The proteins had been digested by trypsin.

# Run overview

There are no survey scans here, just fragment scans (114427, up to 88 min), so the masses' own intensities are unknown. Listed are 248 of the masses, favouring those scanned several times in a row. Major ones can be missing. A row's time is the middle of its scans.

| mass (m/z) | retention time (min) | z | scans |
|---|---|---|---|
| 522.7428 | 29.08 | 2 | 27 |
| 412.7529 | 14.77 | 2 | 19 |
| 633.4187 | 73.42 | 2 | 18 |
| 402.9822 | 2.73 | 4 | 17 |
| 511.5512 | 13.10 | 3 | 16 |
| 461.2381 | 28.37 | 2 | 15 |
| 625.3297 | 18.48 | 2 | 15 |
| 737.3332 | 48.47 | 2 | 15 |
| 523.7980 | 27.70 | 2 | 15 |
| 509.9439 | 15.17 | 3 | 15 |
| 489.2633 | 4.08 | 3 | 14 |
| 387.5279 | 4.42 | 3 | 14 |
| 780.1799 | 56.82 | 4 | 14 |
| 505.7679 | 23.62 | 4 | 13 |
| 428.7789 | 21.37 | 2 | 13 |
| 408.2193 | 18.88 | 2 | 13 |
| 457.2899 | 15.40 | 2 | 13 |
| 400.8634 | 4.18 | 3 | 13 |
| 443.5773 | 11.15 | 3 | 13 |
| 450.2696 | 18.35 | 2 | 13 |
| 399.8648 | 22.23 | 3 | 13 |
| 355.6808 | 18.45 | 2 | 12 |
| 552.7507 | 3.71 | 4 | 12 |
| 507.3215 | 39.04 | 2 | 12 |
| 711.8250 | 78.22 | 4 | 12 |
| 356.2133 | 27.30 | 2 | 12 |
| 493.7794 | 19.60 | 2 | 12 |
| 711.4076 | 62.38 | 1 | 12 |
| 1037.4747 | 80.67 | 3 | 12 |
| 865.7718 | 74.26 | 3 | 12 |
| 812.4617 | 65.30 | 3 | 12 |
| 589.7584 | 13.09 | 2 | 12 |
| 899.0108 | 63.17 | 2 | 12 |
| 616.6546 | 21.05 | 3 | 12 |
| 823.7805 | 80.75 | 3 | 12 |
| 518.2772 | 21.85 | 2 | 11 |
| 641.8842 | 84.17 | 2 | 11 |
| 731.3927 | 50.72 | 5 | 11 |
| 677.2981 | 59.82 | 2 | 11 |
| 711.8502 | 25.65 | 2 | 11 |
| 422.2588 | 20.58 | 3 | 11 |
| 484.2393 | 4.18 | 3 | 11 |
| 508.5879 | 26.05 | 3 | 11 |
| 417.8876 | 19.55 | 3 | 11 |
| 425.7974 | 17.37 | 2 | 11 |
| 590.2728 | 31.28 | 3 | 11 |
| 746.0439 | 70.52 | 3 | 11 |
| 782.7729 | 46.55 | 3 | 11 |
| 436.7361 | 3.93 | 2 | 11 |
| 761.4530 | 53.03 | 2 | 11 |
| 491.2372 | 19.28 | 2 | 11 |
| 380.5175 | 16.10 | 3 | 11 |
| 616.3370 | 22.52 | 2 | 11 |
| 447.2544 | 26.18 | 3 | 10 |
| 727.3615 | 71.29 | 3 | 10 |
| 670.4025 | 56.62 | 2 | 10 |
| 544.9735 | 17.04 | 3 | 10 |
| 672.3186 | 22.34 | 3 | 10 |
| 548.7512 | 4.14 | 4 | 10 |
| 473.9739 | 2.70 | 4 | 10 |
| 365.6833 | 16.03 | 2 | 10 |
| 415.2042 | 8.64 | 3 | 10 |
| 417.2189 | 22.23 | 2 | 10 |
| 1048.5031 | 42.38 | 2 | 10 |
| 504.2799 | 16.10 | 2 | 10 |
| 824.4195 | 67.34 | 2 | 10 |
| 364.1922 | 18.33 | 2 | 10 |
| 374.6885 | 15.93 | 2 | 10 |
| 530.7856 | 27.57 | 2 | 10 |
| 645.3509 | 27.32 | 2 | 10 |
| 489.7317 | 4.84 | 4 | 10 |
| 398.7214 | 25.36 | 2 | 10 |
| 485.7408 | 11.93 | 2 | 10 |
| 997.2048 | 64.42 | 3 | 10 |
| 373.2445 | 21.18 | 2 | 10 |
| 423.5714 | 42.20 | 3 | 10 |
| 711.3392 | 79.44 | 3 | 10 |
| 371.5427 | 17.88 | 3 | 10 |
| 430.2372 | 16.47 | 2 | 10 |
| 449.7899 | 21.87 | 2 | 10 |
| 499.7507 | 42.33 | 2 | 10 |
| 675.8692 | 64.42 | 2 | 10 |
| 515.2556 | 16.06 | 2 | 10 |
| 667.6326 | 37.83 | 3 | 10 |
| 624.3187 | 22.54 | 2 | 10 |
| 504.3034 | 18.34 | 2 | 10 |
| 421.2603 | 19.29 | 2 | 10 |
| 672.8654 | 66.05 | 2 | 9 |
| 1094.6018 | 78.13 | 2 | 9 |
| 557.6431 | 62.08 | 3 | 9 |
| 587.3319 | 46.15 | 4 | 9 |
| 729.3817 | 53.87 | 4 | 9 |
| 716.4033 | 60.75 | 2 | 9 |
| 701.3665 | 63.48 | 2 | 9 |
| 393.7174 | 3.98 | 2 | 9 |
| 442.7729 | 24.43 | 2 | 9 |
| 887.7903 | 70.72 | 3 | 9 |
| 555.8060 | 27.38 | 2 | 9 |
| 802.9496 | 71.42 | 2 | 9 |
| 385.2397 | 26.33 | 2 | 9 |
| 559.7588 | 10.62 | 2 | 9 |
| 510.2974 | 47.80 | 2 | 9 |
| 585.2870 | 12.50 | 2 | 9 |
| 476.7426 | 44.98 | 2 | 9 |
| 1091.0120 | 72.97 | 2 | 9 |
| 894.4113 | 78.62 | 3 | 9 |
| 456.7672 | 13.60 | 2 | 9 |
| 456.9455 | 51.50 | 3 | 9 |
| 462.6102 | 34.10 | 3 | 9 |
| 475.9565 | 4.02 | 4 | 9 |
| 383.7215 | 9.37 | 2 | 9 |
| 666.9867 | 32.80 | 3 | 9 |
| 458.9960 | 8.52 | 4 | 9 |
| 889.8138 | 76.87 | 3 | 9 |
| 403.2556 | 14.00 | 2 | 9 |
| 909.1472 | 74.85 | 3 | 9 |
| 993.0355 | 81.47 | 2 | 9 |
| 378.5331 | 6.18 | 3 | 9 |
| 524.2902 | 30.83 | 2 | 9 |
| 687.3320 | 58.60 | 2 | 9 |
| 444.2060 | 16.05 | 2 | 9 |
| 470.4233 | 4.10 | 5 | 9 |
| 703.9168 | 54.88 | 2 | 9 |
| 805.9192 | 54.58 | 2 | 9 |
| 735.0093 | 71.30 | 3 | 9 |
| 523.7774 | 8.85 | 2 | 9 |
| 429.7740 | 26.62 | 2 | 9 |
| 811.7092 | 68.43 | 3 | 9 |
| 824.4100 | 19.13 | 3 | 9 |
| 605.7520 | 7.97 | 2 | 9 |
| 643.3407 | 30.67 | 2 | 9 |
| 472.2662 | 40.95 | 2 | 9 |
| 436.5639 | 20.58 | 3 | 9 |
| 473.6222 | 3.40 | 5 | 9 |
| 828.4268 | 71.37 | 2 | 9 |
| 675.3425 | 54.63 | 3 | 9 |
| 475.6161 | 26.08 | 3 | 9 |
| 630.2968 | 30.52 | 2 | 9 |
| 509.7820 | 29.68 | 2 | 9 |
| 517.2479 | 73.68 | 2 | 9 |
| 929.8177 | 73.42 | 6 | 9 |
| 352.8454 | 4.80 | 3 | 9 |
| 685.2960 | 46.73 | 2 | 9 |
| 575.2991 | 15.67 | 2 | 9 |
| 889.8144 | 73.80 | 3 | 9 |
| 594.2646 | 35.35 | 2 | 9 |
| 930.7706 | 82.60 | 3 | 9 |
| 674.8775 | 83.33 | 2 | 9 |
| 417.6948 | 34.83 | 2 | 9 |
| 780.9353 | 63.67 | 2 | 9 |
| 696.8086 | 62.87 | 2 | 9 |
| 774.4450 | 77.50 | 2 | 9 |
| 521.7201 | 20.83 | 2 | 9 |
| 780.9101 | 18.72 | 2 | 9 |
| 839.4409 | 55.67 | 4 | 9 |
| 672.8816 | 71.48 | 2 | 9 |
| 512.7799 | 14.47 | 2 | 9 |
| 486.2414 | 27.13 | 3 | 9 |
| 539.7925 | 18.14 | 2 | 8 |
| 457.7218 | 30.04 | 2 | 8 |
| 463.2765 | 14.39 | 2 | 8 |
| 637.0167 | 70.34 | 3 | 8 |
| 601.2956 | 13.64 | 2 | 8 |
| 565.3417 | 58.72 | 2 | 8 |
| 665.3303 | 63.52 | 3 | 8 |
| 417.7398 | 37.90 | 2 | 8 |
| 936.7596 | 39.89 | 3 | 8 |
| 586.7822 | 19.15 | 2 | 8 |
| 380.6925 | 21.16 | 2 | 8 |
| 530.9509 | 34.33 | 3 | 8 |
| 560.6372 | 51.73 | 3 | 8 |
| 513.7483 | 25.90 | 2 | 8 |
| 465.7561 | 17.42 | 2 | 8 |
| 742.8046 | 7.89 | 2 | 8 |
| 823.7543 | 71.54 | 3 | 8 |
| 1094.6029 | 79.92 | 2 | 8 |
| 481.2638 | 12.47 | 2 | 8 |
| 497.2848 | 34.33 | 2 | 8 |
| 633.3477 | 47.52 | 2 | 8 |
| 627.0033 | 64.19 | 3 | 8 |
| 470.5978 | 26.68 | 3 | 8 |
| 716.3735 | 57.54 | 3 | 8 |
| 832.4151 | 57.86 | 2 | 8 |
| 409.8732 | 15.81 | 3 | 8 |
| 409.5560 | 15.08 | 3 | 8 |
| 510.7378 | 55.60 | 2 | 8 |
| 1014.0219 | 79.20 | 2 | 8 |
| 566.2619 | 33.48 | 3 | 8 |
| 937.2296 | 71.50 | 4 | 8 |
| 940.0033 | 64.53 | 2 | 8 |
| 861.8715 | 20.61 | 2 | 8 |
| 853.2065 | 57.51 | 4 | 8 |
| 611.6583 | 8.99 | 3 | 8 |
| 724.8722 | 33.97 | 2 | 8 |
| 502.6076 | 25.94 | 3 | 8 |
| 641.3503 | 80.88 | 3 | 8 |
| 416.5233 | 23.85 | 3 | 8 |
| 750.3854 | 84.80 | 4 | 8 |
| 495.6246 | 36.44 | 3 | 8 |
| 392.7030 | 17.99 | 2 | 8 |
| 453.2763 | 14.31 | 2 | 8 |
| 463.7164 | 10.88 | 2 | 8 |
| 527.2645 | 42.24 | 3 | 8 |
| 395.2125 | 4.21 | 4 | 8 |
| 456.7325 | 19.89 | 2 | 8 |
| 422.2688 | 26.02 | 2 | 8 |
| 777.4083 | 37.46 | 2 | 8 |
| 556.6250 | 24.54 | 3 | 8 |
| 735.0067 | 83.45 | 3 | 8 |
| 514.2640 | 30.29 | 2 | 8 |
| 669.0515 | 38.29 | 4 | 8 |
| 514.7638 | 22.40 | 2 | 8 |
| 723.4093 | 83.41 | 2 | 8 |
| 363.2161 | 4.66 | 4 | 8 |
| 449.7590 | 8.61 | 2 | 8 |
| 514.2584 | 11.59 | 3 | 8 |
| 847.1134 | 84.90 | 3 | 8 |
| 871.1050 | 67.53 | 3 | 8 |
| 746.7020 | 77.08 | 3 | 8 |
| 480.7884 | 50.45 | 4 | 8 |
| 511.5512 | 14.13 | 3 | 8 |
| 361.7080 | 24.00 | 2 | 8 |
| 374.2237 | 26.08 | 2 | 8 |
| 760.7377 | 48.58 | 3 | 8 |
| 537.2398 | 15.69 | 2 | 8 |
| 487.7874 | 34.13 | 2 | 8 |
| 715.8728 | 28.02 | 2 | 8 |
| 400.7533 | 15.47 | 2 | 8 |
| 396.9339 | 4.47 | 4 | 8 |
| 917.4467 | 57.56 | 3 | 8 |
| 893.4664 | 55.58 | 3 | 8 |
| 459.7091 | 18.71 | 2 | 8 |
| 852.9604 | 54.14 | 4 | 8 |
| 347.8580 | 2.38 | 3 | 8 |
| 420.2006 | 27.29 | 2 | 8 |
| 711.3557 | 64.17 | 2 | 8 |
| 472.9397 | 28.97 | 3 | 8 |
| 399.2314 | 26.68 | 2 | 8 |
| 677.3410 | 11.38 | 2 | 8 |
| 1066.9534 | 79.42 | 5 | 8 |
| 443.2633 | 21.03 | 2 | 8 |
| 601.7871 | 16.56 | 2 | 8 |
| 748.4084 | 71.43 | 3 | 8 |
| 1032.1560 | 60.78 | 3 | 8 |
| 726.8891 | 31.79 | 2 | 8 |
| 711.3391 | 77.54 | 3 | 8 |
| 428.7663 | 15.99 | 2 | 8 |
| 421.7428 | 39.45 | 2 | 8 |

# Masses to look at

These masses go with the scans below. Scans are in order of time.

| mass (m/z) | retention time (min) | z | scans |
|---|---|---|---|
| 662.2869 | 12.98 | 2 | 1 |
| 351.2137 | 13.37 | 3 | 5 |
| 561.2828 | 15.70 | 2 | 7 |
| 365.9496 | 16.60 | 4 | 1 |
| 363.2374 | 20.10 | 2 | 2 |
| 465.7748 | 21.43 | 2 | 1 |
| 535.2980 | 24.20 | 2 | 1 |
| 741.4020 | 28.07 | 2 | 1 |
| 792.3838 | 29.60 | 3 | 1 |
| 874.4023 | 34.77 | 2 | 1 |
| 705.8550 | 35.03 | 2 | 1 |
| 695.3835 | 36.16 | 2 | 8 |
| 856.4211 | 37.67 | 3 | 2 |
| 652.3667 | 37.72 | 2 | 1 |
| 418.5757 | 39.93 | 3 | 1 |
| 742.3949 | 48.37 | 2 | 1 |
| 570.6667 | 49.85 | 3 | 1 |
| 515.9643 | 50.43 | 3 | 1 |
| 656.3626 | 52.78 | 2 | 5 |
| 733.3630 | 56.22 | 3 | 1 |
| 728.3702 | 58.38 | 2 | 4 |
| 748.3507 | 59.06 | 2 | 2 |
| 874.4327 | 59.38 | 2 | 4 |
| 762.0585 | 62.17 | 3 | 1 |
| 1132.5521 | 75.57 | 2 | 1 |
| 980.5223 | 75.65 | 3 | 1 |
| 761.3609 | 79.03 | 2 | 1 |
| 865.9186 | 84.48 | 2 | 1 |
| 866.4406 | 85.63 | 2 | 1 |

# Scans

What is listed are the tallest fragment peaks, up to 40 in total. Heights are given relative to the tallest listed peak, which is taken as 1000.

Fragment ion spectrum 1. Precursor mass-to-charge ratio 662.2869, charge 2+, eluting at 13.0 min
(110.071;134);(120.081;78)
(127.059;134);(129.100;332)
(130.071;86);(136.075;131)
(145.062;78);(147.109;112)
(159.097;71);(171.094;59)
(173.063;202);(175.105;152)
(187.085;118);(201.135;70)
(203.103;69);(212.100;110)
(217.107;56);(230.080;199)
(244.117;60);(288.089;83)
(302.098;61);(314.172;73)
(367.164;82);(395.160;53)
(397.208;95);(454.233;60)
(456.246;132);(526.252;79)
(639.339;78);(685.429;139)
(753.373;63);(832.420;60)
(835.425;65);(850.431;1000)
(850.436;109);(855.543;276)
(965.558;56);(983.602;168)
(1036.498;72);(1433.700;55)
What each peak is: 397.208 y3 +SYK; 526.252 y4 +E; 639.339 y5 +L; 753.373 y6 +N; 850.431 y7 +P; 1036.498 y9 +GE; 832.420 y7-H2O; 145.062 a2; 302.098 internal DGE; 454.233 internal EPNL; 136.075 immonium Y
Assignment: GDDGEPNLESYK (confidence 0.99)

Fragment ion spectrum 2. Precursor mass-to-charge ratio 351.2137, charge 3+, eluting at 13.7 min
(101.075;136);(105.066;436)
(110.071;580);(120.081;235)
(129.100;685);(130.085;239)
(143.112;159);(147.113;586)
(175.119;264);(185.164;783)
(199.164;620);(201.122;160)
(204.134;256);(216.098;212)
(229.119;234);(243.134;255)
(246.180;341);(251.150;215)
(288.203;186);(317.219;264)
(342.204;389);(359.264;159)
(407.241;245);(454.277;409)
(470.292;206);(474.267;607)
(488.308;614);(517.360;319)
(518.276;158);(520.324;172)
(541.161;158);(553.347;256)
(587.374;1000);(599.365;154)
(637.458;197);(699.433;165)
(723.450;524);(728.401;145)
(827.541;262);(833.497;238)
What each peak is: 147.113 y1 +K; 204.134 y2 +G; 317.219 y3 +L; 454.277 y4 +H; 553.347 y5 +V; 723.450 y7 +GL; 201.122 b2 +LS; 130.085 y1-NH3; 407.241 internal GLVH; 110.071 immonium H
Assignment: LSQGLVHLGK (confidence 0.99)

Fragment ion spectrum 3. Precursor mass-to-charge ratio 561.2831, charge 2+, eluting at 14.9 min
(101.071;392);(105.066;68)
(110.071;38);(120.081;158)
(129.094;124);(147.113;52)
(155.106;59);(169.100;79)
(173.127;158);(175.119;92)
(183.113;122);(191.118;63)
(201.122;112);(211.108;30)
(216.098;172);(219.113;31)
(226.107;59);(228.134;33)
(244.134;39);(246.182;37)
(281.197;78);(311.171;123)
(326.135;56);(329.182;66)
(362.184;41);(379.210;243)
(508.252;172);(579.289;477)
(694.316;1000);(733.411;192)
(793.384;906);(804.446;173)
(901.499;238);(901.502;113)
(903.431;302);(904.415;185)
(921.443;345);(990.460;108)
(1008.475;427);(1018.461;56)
What each peak is: 175.119 y1 +R; 379.210 y3 +GF; 508.252 y4 +E; 579.289 y5 +A; 694.316 y6 +D; 793.384 y7 +V; 921.443 y8 +Q; 1008.475 y9 +S; 201.122 b2 +LS; 329.182 b3 +Q; 362.184 y3-NH3; 903.431 y8-H2O; 904.415 y8-NH3; 990.460 y9-H2O; 183.113 b2-H2O; 311.171 b3-H2O; 173.127 a2; 216.098 internal SQ; 228.134 internal QV; 101.071 immonium Q; 120.081 immonium F
Assignment: LSQVDAEGFR (confidence 0.99)

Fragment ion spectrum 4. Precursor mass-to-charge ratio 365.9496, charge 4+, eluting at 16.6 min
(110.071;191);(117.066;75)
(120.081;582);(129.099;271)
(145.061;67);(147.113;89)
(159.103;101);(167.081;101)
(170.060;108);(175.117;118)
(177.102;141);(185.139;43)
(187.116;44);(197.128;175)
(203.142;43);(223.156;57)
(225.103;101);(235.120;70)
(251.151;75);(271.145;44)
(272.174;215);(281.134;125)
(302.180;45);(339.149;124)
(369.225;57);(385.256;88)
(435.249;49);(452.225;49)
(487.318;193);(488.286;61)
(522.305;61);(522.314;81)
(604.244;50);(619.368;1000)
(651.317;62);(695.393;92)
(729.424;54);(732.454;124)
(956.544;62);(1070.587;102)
What each peak is: 175.117 y1 +R; 272.174 y2 +P; 385.256 y3 +I; 522.314 y4 +H; 619.368 y5 +P; 732.454 y6 +I; 956.544 y8 +SH; 1070.587 y9 +N; 117.066 internal SG-CO; 145.061 internal SG; 223.156 internal HI-CO; 235.120 internal PH; 251.151 internal HI; 452.225 internal NSHI; 110.071 immonium H; 120.081 immonium F
Assignment: VSGFNSHIPHIPR (confidence 0.99)

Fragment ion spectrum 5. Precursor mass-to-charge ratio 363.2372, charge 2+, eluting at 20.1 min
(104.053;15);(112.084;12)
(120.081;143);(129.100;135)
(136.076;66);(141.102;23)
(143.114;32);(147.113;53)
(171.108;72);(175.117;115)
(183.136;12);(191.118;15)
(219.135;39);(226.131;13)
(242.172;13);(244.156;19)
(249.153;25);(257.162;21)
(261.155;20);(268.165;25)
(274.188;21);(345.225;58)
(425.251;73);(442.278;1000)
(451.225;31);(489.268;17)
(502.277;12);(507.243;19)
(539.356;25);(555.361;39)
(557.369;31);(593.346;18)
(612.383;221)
What each peak is: 175.117 y1 +R; 274.188 y2 +V; 345.225 y3 +A; 442.278 y4 +P; 555.361 y5 +I; 612.383 y6 +G; 257.162 y2-NH3; 425.251 y4-NH3; 268.165 internal GIP
Assignment: LGIPAVR (confidence 0.99)

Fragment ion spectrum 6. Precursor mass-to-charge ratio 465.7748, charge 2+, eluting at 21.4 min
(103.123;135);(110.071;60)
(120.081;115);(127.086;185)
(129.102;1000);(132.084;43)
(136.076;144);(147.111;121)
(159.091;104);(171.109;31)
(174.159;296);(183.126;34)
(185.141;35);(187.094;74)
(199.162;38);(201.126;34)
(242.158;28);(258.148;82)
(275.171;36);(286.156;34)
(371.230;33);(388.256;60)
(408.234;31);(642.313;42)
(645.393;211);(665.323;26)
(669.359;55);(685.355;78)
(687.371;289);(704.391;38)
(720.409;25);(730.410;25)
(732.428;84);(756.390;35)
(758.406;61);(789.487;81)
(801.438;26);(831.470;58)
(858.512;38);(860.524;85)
What each peak is: 147.111 y1 +K; 275.171 y2 +Q; 388.256 y3 +L; 645.393 y6 +SAV; 831.470 y7 +W; 286.156 b2 +VW; 129.102 y1-H2O; 258.148 y2-NH3; 371.230 y3-NH3; 159.091 immonium W
Assignment: VWSAVLQK (confidence 0.90)

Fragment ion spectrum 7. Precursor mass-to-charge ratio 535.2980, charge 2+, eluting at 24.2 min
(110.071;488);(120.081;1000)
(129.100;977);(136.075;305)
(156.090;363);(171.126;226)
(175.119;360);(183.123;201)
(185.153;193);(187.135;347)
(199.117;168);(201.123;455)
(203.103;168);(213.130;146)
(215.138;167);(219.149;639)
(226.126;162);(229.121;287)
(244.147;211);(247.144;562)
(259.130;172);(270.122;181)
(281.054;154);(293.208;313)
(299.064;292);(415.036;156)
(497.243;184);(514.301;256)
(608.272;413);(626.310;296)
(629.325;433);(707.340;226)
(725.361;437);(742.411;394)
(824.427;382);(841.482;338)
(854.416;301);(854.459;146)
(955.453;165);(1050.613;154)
What each peak is: 175.119 y1 +R; 514.301 y4 +EPI; 629.325 y5 +D; 742.411 y6 +L; 841.482 y7 +V; 229.121 b2 +EV; 201.123 a2
Assignment: EVVLDEPIR (confidence 0.99)

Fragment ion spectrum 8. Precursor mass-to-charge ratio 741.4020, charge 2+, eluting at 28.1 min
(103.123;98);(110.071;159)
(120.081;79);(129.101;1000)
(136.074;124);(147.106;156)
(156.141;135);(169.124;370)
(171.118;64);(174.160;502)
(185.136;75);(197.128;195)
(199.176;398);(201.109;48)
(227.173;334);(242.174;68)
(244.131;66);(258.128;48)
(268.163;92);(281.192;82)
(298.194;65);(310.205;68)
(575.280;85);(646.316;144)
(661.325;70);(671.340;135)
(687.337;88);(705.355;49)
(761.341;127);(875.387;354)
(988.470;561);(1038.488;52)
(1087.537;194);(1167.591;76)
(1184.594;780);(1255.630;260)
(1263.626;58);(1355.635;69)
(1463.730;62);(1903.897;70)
What each peak is: 575.280 y5; 646.316 y6 +A; 761.341 y7 +D; 875.387 y8 +N; 988.470 y9 +L; 1087.537 y10 +V; 1184.594 y11 +P; 1255.630 y12 +A; 227.173 b2 +LI; 129.101 y1-H2O
Assignment: LIAPVLNDANANEK (confidence 0.99)

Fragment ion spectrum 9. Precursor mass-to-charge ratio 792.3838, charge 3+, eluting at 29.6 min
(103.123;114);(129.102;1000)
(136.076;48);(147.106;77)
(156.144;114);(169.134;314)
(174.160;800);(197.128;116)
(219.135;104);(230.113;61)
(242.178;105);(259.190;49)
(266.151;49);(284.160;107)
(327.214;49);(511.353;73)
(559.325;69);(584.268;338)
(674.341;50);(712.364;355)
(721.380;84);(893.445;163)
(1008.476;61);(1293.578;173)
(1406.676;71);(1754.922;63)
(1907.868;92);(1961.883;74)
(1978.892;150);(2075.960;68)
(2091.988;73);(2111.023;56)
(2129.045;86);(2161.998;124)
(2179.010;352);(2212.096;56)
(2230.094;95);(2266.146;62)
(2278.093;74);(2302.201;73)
What each peak is: 559.325 y5; 893.445 y8 +GYN; 1008.476 y9 +D; 1293.578 y12 +GNN; 1406.676 y13 +L; 1907.868 y17; 1978.892 y18 +A; 2091.988 y19 +I; 2179.010 y20 +S; 2278.093 y21 +V; 197.128 b2 +PV; 284.160 b3 +S; 1961.883 y18-NH3; 2161.998 y20-NH3; 266.151 b3-H2O; 169.134 a2; 136.076 immonium Y
Assignment: PVSIASYNHLGNNDGYNLSSPR (confidence 0.90)

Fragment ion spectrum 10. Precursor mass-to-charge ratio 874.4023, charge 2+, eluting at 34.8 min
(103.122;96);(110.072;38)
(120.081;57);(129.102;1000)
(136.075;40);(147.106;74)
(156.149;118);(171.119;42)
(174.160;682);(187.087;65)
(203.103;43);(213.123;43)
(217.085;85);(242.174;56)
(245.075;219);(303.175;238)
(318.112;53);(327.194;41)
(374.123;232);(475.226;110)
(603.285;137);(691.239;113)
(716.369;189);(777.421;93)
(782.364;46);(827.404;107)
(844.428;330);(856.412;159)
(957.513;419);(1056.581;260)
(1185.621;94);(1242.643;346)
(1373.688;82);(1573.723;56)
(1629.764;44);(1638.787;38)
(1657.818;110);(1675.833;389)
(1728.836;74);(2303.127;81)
What each peak is: 303.175 y2 +QR; 475.226 y4 +GD; 603.285 y5 +Q; 716.369 y6 +L; 844.428 y7 +Q; 957.513 y8 +I; 1056.581 y9 +V; 1185.621 y10 +E; 1242.643 y11 +G; 1373.688 y12 +M; 245.075 b2 +DE; 374.123 b3 +E; 827.404 y7-NH3; 217.085 a2; 318.112 internal EMG
Assignment: DEEMGEVIQLQGDQR isolated at M+1 (confidence 0.99)

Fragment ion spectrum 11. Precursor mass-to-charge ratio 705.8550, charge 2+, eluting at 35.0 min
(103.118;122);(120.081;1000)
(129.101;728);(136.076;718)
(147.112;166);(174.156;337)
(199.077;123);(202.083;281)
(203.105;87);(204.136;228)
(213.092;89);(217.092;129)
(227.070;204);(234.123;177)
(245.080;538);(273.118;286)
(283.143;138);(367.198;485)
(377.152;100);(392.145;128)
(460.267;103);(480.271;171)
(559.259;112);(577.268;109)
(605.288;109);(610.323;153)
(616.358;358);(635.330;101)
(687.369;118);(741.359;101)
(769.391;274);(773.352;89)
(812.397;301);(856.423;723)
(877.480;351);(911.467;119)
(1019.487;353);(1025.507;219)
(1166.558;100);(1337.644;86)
What each peak is: 147.112 y1 +K; 610.323 y5; 741.359 y6 +M; 812.397 y7 +A; 911.467 y8 +V; 1025.507 y9 +N; 202.083 b2 +SN; 273.118 b3 +A; 129.101 y1-H2O; 120.081 immonium F
Assignment: SNALNVAMTQSFK (confidence 0.99)

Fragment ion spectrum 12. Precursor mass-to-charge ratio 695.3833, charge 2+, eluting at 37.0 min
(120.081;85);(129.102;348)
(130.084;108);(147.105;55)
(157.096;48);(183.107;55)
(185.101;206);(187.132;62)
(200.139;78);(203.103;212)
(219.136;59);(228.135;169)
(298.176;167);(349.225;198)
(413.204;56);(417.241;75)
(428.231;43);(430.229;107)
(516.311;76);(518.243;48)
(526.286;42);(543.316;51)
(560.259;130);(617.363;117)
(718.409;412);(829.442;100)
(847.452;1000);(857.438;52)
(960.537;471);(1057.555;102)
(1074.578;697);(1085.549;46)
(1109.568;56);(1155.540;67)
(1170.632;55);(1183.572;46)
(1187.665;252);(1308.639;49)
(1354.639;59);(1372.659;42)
What each peak is: 417.241 y3 +IER; 516.311 y4 +V; 617.363 y5 +T; 718.409 y6 +T; 847.452 y7 +E; 960.537 y8 +I; 1074.578 y9 +N; 1187.665 y10 +L; 203.103 b2 +TT; 430.229 b4 +LN; 543.316 b5 +I; 829.442 y7-H2O; 1057.555 y9-NH3; 1170.632 y10-NH3; 298.176 b3-H2O; 413.204 b4-NH3; 526.286 b5-NH3; 200.139 internal LN-CO; 228.135 internal LN
Assignment: TTLNIETTVIER (confidence 0.99)

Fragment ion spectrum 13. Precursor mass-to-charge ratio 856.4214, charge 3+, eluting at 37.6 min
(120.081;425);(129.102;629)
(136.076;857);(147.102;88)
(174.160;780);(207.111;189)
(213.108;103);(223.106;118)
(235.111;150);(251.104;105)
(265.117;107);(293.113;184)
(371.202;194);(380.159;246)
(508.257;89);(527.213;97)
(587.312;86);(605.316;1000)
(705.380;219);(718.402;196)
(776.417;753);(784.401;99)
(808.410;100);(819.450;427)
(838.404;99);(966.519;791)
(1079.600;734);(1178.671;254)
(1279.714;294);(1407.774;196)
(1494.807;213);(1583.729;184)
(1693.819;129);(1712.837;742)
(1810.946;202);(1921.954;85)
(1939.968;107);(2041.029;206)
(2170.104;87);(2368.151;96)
What each peak is: 371.202 y3 +HSK; 508.257 y4 +H; 605.316 y5 +P; 718.402 y6 +L; 819.450 y7 +T; 966.519 y8 +F; 1079.600 y9 +I; 1178.671 y10 +V; 1279.714 y11 +T; 1407.774 y13 +GA; 1494.807 y14 +S; 1810.946 y18; 1939.968 y19 +E; 2041.029 y20 +T; 2170.104 y21 +E; 235.111 b2 +FS; 527.213 b4 +YE; 129.102 y1-H2O; 587.312 y5-H2O; 1921.954 y19-H2O; 380.159 b3-H2O; 1583.729 b16-H2O; 207.111 a2; 223.106 internal SY-CO; 251.104 internal SY; 265.117 internal YE-CO; 293.113 internal YE; 120.081 immonium F; 136.076 immonium Y
Assignment: FSYETEGTSASGATVIFTLPHHSK (confidence 0.99)

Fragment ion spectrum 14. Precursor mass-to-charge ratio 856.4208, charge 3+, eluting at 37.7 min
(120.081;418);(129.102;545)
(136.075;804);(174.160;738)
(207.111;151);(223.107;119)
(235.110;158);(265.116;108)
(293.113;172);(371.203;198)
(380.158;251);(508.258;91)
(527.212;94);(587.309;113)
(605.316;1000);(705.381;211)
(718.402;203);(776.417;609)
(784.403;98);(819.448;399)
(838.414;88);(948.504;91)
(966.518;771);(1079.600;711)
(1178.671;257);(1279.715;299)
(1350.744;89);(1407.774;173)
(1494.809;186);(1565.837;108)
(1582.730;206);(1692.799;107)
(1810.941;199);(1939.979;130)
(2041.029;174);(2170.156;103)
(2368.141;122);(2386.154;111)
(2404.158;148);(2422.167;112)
The same precursor as scan 13 and at about the same time. Shared peaks include that scan's y9, y10, y11, y13, y14, y18, y19 and y20.
What each peak is: 371.203 y3 +HSK; 508.258 y4 +H; 605.316 y5 +P; 718.402 y6 +L; 819.448 y7 +T; 966.518 y8 +F; 1079.600 y9 +I; 1178.671 y10 +V; 1279.715 y11 +T; 1350.744 y12 +A; 1407.774 y13 +G; 1494.809 y14 +S; 1565.837 y15 +A; 1810.941 y18 +GTS; 1939.979 y19 +E; 2041.029 y20 +T; 235.110 b2 +FS; 527.212 b4 +YE; 129.102 y1-H2O; 587.309 y5-H2O; 948.504 y8-H2O; 380.158 b3-H2O; 207.111 a2; 265.116 internal YE-CO; 293.113 internal YE; 120.081 immonium F; 136.075 immonium Y
Assignment: FSYETEGTSASGATVIFTLPHHSK (confidence 0.99)

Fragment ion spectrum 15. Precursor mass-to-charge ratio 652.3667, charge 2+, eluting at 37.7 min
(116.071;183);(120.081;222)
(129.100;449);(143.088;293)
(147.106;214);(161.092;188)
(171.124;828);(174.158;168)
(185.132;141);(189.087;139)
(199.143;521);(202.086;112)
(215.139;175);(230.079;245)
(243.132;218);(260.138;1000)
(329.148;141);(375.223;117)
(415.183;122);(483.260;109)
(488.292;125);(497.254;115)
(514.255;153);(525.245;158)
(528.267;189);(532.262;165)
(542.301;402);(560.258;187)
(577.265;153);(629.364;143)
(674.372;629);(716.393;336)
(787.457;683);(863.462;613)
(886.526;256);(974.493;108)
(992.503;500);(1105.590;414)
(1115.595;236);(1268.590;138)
What each peak is: 629.364 y6; 716.393 y7 +S; 863.462 y8 +F; 992.503 y9 +E; 1105.590 y10 +I; 199.143 b2 +VV; 974.493 y9-H2O; 120.081 immonium F
Assignment: VVIEFSSPNIAK (confidence 0.90)

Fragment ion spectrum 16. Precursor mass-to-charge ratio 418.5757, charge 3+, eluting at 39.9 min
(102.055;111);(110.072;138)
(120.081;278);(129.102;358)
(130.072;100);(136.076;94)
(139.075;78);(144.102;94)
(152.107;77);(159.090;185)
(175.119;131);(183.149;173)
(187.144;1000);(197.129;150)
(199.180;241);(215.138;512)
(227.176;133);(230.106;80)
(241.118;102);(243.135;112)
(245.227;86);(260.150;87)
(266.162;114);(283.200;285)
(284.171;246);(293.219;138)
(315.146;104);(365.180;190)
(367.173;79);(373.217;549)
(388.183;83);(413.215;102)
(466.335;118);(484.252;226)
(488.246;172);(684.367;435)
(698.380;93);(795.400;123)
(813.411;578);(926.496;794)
What each peak is: 284.171 y2 +HK; 413.215 y3 +E; 484.252 y4 +A; 684.367 y6 +SL; 813.411 y7 +E; 926.496 y8 +L; 215.138 b2 +IT; 129.102 y1-H2O; 266.162 y2-H2O; 795.400 y7-H2O; 197.129 b2-H2O; 187.144 a2; 199.180 internal IL-CO; 227.176 internal IL; 243.135 internal LE; 102.055 immonium E; 110.072 immonium H
Assignment: ITILESLAEHK (confidence 0.99)

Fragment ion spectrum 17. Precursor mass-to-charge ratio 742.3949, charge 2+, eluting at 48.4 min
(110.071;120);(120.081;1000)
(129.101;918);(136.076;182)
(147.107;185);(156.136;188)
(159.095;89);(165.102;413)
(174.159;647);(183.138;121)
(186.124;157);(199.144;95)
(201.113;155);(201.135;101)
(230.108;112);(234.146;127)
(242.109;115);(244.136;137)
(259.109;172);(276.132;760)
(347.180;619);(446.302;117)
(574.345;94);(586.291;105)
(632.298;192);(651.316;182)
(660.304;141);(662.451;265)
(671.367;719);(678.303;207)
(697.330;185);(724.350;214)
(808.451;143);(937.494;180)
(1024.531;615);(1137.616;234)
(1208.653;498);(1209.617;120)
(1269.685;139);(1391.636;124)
What each peak is: 234.146 y2 +SK; 446.302 y4 +VL; 574.345 y5 +Q; 808.451 y7 +AY; 937.494 y8 +E; 1024.531 y9 +S; 1137.616 y10 +I; 1208.653 y11 +A; 276.132 b2 +FQ; 129.101 y1-H2O; 259.109 b2-NH3; 120.081 immonium F; 136.076 immonium Y
Assignment: FQAISEAYQVLSK (confidence 0.99)

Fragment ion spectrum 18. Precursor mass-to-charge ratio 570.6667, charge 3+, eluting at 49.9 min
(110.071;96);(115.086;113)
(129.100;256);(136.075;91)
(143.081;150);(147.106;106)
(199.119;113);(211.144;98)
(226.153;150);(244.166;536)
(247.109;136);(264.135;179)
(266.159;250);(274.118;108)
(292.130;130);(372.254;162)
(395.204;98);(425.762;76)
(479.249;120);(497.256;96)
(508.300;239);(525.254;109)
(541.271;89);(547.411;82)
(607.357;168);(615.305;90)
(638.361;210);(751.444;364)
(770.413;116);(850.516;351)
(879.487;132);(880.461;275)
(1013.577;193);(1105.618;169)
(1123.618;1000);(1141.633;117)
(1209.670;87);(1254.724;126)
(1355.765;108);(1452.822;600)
What each peak is: 1452.822 y13; 638.361 b6; 751.444 b7 +L; 850.516 b8 +V; 425.762 b8 2+
Assignment: RVSTPPLVRELPTSR isolated at M+2 (confidence 0.25) / none of these (confidence 0.75)

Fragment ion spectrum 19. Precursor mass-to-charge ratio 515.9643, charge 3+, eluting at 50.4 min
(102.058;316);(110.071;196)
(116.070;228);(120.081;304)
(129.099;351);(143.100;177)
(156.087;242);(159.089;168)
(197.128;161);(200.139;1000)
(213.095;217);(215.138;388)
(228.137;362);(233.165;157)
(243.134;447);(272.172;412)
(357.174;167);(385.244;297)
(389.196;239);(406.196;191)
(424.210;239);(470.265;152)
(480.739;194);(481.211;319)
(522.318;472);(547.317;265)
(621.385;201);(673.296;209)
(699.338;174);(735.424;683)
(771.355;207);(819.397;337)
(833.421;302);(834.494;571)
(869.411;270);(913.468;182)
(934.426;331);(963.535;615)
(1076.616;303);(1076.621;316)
What each peak is: 272.172 y2 +PR; 522.318 y4 +HL; 621.385 y5 +V; 735.424 y6 +N; 834.494 y7 +V; 963.535 y8 +E; 1076.621 y9 +L; 228.137 b2 +NL; 357.174 b3 +E; 470.265 b4 +L; 200.139 a2; 215.138 internal LE-CO; 243.134 internal LE; 110.071 immonium H
Assignment: NLELLEVNVHLPR (confidence 0.99)

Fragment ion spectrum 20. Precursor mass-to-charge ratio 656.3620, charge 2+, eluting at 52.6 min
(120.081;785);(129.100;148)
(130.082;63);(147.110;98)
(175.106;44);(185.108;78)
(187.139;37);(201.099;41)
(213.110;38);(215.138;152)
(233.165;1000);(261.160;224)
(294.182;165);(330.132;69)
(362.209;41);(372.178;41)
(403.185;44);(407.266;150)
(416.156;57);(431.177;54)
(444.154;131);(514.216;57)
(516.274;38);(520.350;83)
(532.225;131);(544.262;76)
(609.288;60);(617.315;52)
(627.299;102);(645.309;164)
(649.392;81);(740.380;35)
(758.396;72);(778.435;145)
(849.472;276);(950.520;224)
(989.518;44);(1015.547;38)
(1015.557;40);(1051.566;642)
What each peak is: 147.110 y1 +K; 294.182 y2 +F; 407.266 y3 +I; 520.350 y4 +I; 649.392 y5 +E; 778.435 y6 +E; 849.472 y7 +A; 950.520 y8 +T; 1051.566 y9 +T; 261.160 b2 +FI; 362.209 b3 +T; 233.165 a2; 215.138 internal IT; 330.132 internal AEE; 372.178 internal EEI; 403.185 internal TTAE; 431.177 internal TAEE; 120.081 immonium F
Assignment: FITTAEEIIFK (confidence 0.99)

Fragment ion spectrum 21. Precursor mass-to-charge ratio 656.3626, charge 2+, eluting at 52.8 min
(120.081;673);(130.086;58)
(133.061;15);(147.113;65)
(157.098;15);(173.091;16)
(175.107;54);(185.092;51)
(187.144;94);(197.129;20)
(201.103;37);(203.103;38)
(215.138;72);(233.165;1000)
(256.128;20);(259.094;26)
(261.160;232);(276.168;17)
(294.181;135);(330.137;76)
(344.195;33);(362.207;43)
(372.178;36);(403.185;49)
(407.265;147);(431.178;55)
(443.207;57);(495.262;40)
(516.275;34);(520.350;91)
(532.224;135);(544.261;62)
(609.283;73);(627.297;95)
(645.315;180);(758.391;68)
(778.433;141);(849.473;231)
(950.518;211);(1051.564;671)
The same precursor as scan 20 and at about the same time. The peaks in common include scan 20's y1, y2, y3, y4, y6, y7, y8 and y9.
What each peak is: 147.113 y1 +K; 294.181 y2 +F; 407.265 y3 +I; 520.350 y4 +I; 778.433 y6 +EE; 849.473 y7 +A; 950.518 y8 +T; 1051.564 y9 +T; 261.160 b2 +FI; 362.207 b3 +T; 130.086 y1-NH3; 276.168 y2-H2O; 344.195 b3-H2O; 233.165 a2; 173.091 internal TA; 175.107 internal TT-CO; 185.092 internal TT-H2O; 187.144 internal IT-CO; 197.129 internal IT-H2O; 203.103 internal TT; 215.138 internal IT; 259.094 internal EE; 372.178 internal EEI; 403.185 internal TTAE; 431.178 internal TAEE; 120.081 immonium F
Assignment: FITTAEEIIFK (confidence 0.99)

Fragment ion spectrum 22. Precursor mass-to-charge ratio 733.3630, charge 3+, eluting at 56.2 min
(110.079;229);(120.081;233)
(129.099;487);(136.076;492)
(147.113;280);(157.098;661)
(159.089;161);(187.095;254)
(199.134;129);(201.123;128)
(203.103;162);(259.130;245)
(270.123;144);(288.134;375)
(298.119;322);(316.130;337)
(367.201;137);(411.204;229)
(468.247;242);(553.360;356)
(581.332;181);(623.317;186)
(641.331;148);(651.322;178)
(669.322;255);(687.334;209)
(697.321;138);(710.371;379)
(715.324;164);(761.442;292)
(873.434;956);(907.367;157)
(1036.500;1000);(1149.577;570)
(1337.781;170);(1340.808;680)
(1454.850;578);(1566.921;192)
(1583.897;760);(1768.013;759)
What each peak is: 147.113 y1 +K; 761.442 y7; 907.367 b7; 120.081 immonium F; 136.076 immonium Y; 159.089 immonium W
Assignment: AWFYHSDISSELDLTTAIK isolated at M+1 (confidence 0.60) / none of these (confidence 0.40)

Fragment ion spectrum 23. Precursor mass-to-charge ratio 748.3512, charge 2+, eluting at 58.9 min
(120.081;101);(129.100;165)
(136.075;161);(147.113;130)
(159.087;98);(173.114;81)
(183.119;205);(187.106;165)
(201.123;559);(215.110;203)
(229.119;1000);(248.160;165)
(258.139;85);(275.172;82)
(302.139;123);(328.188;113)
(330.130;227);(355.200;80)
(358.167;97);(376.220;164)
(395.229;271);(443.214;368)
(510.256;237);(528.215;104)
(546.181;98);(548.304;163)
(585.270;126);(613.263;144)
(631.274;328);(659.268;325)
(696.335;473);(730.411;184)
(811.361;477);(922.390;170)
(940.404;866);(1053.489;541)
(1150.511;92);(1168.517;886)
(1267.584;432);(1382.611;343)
What each peak is: 147.113 y1 +K; 248.160 y2 +T; 395.229 y3 +F; 510.256 y4 +D; 696.335 y5 +W; 811.361 y6 +D; 940.404 y7 +E; 1053.489 y8 +I; 1168.517 y9 +D; 1267.584 y10 +V; 1382.611 y11 +D; 229.119 b2 +ID; 328.188 b3 +V; 443.214 b4 +D; 922.390 y7-H2O; 1150.511 y9-H2O; 201.123 a2; 330.130 internal DVD; 546.181 internal EDWD; 120.081 immonium F
Assignment: IDVDIEDWDFTK (confidence 0.99)

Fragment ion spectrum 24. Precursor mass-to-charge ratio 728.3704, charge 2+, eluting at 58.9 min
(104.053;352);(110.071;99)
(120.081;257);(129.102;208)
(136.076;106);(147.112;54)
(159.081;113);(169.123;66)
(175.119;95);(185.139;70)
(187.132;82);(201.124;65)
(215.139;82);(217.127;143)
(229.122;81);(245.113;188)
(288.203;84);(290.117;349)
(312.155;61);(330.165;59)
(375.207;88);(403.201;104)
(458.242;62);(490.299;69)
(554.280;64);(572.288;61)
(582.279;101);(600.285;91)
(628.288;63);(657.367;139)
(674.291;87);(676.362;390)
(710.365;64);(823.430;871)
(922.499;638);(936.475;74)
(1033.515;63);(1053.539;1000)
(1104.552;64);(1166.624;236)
What each peak is: 175.119 y1 +R; 490.299 y4 +ITT; 676.362 y6 +GE; 823.430 y7 +F; 922.499 y8 +V; 1053.539 y9 +M; 1166.624 y10 +I; 290.117 b3 +TGM; 403.201 b4 +I; 375.207 a4; 215.139 internal IT; 104.053 immonium M; 120.081 immonium F
Assignment: TGMIMVFGEITTR (confidence 0.99)

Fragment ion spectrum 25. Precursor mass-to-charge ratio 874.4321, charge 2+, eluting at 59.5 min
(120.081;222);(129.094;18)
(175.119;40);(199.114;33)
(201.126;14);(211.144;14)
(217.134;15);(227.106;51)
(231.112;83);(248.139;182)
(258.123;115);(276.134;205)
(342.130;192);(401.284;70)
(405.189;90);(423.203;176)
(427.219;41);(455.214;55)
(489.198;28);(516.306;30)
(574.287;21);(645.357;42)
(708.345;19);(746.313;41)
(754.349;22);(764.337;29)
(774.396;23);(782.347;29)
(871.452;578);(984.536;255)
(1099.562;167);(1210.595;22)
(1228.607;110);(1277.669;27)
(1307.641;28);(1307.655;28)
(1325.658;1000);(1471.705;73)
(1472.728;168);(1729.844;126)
What each peak is: 175.119 y1 +R; 401.284 y3 +IL; 645.357 y5 +ED; 774.396 y6 +E; 871.452 y7 +P; 984.536 y8 +L; 1099.562 y9 +D; 1228.607 y10 +E; 1325.658 y11 +P; 1472.728 y12 +F; 276.134 b2 +QF; 423.203 b3 +F; 1210.595 y10-H2O; 1307.641 y11-H2O; 258.123 b2-H2O; 405.189 b3-H2O; 746.313 b6-H2O; 248.139 a2; 211.144 internal LP; 342.130 internal PED; 455.214 internal PEDL; 489.198 internal FPED; 120.081 immonium F
Assignment: QFFPEDLPEEDILR (confidence 0.99)

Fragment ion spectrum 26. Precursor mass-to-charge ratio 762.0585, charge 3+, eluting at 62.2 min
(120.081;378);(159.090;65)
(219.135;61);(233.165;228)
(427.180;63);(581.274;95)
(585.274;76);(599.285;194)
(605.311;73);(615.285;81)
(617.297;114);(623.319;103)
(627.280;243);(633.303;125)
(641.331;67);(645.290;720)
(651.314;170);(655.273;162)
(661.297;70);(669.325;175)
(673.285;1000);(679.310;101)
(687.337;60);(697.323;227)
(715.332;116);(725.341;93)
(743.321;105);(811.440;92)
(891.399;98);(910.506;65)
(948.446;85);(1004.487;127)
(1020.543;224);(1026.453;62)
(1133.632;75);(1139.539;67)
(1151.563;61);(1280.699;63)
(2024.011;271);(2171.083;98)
What each peak is: 1020.543 y9; 1133.632 y10 +L; 1280.699 y11 +F; 2024.011 y17; 2171.083 y18 +F; 1004.487 b8; 1151.563 b9 +F; 687.337 b6-NH3; 233.165 a2; 120.081 immonium F
Assignment: LFGEK(fo)TYHFLPEFLASTQK (confidence 0.25) / LFGEKT(fo)YHFLPEFLASTQK (confidence 0.05) / none of these (confidence 0.70)
These differ only in where the modification sits.

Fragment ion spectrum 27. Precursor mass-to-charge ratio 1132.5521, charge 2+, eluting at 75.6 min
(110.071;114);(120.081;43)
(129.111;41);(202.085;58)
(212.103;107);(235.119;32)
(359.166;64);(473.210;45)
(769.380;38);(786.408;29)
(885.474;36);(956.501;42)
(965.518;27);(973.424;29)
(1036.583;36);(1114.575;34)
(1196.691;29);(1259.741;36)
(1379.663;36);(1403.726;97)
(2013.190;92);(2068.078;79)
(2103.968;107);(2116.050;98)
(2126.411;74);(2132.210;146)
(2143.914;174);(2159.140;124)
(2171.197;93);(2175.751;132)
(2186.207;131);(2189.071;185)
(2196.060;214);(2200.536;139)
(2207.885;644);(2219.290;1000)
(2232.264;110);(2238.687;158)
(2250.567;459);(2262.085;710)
What each peak is: 1379.663 y12; 120.081 immonium F
Assignment: TEGAIWNINSFDQWGVELGK (confidence 0.50) / none of these (confidence 0.50)

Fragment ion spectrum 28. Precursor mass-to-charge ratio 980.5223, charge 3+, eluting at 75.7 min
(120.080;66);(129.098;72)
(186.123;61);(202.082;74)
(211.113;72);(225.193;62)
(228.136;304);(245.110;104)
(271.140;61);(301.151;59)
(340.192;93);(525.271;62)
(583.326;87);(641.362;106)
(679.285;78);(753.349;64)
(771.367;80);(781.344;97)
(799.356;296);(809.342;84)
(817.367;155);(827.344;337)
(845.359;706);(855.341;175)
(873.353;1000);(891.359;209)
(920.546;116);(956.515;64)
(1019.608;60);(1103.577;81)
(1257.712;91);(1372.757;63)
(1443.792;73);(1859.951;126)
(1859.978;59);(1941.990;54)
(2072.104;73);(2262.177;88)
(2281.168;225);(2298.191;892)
What each peak is: 920.546 y8; 1019.608 y9 +V; 1257.712 y11 +TH; 1372.757 y12 +D; 1443.792 y13 +A; 1859.951 y17; 2072.104 y19 +LV; 2298.191 y21 +PE; 228.136 b2 +VQ; 641.362 b6; 1941.990 y18-NH3; 2281.168 y21-NH3; 525.271 b5-NH3; 2262.177 b21-NH3; 301.151 internal SNV; 120.080 immonium F
Assignment: VQISNVPELVNNSTADTHVFLMLGALR isolated at M+1 (confidence 0.90)

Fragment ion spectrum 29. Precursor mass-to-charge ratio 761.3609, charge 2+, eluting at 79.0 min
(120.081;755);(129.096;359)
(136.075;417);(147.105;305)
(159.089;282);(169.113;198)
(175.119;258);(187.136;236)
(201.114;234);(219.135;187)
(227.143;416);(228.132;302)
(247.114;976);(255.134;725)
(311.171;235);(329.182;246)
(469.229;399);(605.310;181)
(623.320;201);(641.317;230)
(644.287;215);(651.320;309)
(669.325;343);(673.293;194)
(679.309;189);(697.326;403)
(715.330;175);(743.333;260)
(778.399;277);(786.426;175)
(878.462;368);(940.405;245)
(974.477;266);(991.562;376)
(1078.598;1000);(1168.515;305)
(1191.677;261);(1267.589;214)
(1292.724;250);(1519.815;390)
What each peak is: 940.405 y7; 1168.515 y9 +DI; 1267.589 y10 +V; 255.134 b2 +(+26)-ID; 469.229 b4 +VD; 679.309 y5-NH3; 120.081 immonium F
Assignment: (+26)-IDVDIEDWDFTK (confidence 0.40) / none of these (confidence 0.60)

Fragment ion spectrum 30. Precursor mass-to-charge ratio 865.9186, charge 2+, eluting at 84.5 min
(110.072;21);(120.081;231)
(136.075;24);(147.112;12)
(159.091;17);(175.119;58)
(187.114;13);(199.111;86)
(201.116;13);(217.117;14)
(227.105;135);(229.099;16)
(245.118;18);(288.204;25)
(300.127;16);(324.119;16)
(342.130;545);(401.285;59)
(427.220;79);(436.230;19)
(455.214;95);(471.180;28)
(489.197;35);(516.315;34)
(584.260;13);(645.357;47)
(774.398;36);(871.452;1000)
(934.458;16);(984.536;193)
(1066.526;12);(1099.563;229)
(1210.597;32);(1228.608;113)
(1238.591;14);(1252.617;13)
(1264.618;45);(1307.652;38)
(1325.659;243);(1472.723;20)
Compared with scan 25, this peptide measures about 17.03 Da lighter. Shared peaks include that scan's y5, y6, y7, y8, y9, y10, y11 and y12.
What each peak is: 175.119 y1 +R; 288.204 y2 +L; 401.285 y3 +I; 516.315 y4 +D; 645.357 y5 +E; 774.398 y6 +E; 871.452 y7 +P; 436.230 y7 2+; 984.536 y8 +L; 1099.563 y9 +D; 1228.608 y10 +E; 1325.659 y11 +P; 1472.723 y12 +F; 427.220 y7-H2O 2+; 1210.597 y10-H2O; 1307.652 y11-H2O; 324.119 internal PED-H2O; 342.130 internal PED; 455.214 internal PEDL; 489.197 internal FPED; 584.260 internal PEEDI; 120.081 immonium F
Assignment: (pyro)-QFFPEDLPEEDILR (confidence 0.99)

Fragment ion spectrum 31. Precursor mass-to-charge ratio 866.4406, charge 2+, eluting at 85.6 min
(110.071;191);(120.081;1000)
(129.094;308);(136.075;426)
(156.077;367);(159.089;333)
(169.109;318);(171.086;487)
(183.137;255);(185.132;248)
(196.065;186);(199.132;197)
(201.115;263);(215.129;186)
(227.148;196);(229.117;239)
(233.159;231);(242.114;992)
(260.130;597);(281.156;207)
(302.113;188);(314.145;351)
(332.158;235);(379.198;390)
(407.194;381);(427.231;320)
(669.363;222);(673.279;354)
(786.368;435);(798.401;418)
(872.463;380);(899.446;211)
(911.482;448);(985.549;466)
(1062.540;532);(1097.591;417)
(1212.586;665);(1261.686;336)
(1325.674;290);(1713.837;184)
What each peak is: 156.077 y1 +H; 314.145 y3 +AS; 427.231 y4 +I; 669.363 y6 +EI; 798.401 y7 +E; 911.482 y8 +I; 1212.586 y10 +DW; 1325.674 y11 +I; 407.194 b4; 242.114 b3-H2O; 379.198 a4; 229.117 internal ID; 302.113 internal DW; 110.071 immonium H; 120.081 immonium F; 159.089 immonium W
Assignment: TSAFIDWIEEIIASH (confidence 0.90)

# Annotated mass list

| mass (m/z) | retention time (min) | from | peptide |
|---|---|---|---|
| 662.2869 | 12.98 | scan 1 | GDDGEPNLESYK |
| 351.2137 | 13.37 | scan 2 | LSQGLVHLGK |
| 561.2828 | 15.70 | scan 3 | LSQVDAEGFR |
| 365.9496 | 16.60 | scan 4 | VSGFNSHIPHIPR |
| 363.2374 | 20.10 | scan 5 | LGIPAVR |
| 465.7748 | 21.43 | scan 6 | VWSAVLQK |
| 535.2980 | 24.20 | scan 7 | EVVLDEPIR |
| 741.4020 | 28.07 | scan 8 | LIAPVLNDANANEK |
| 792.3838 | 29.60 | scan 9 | PVSIASYNHLGNNDGYNLSSPR |
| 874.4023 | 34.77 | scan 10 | DEEMGEVIQLQGDQR isolated at M+1 |
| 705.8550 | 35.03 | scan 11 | SNALNVAMTQSFK |
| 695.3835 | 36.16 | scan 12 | TTLNIETTVIER |
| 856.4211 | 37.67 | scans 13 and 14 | FSYETEGTSASGATVIFTLPHHSK |
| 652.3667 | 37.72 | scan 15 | VVIEFSSPNIAK |
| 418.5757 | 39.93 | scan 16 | ITILESLAEHK |
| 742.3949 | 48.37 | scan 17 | FQAISEAYQVLSK |
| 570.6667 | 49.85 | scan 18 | RVSTPPLVRELPTSR isolated at M+2 (only a guess) |
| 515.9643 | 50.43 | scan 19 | NLELLEVNVHLPR |
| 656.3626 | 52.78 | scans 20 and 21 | FITTAEEIIFK |
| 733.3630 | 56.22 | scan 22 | AWFYHSDISSELDLTTAIK isolated at M+1 (uncertain) |
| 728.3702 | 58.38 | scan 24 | TGMIMVFGEITTR |
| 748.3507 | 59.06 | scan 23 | IDVDIEDWDFTK |
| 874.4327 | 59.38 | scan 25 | QFFPEDLPEEDILR |
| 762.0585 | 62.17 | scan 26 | LFGEK(fo)TYHFLPEFLASTQK (only a guess) |
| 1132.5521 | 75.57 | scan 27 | TEGAIWNINSFDQWGVELGK (only a guess) |
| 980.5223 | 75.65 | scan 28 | VQISNVPELVNNSTADTHVFLMLGALR isolated at M+1 |
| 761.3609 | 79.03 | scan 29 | (+26)-IDVDIEDWDFTK (only a guess) |
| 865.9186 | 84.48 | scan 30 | (pyro)-QFFPEDLPEEDILR |
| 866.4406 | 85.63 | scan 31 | TSAFIDWIEEIIASH |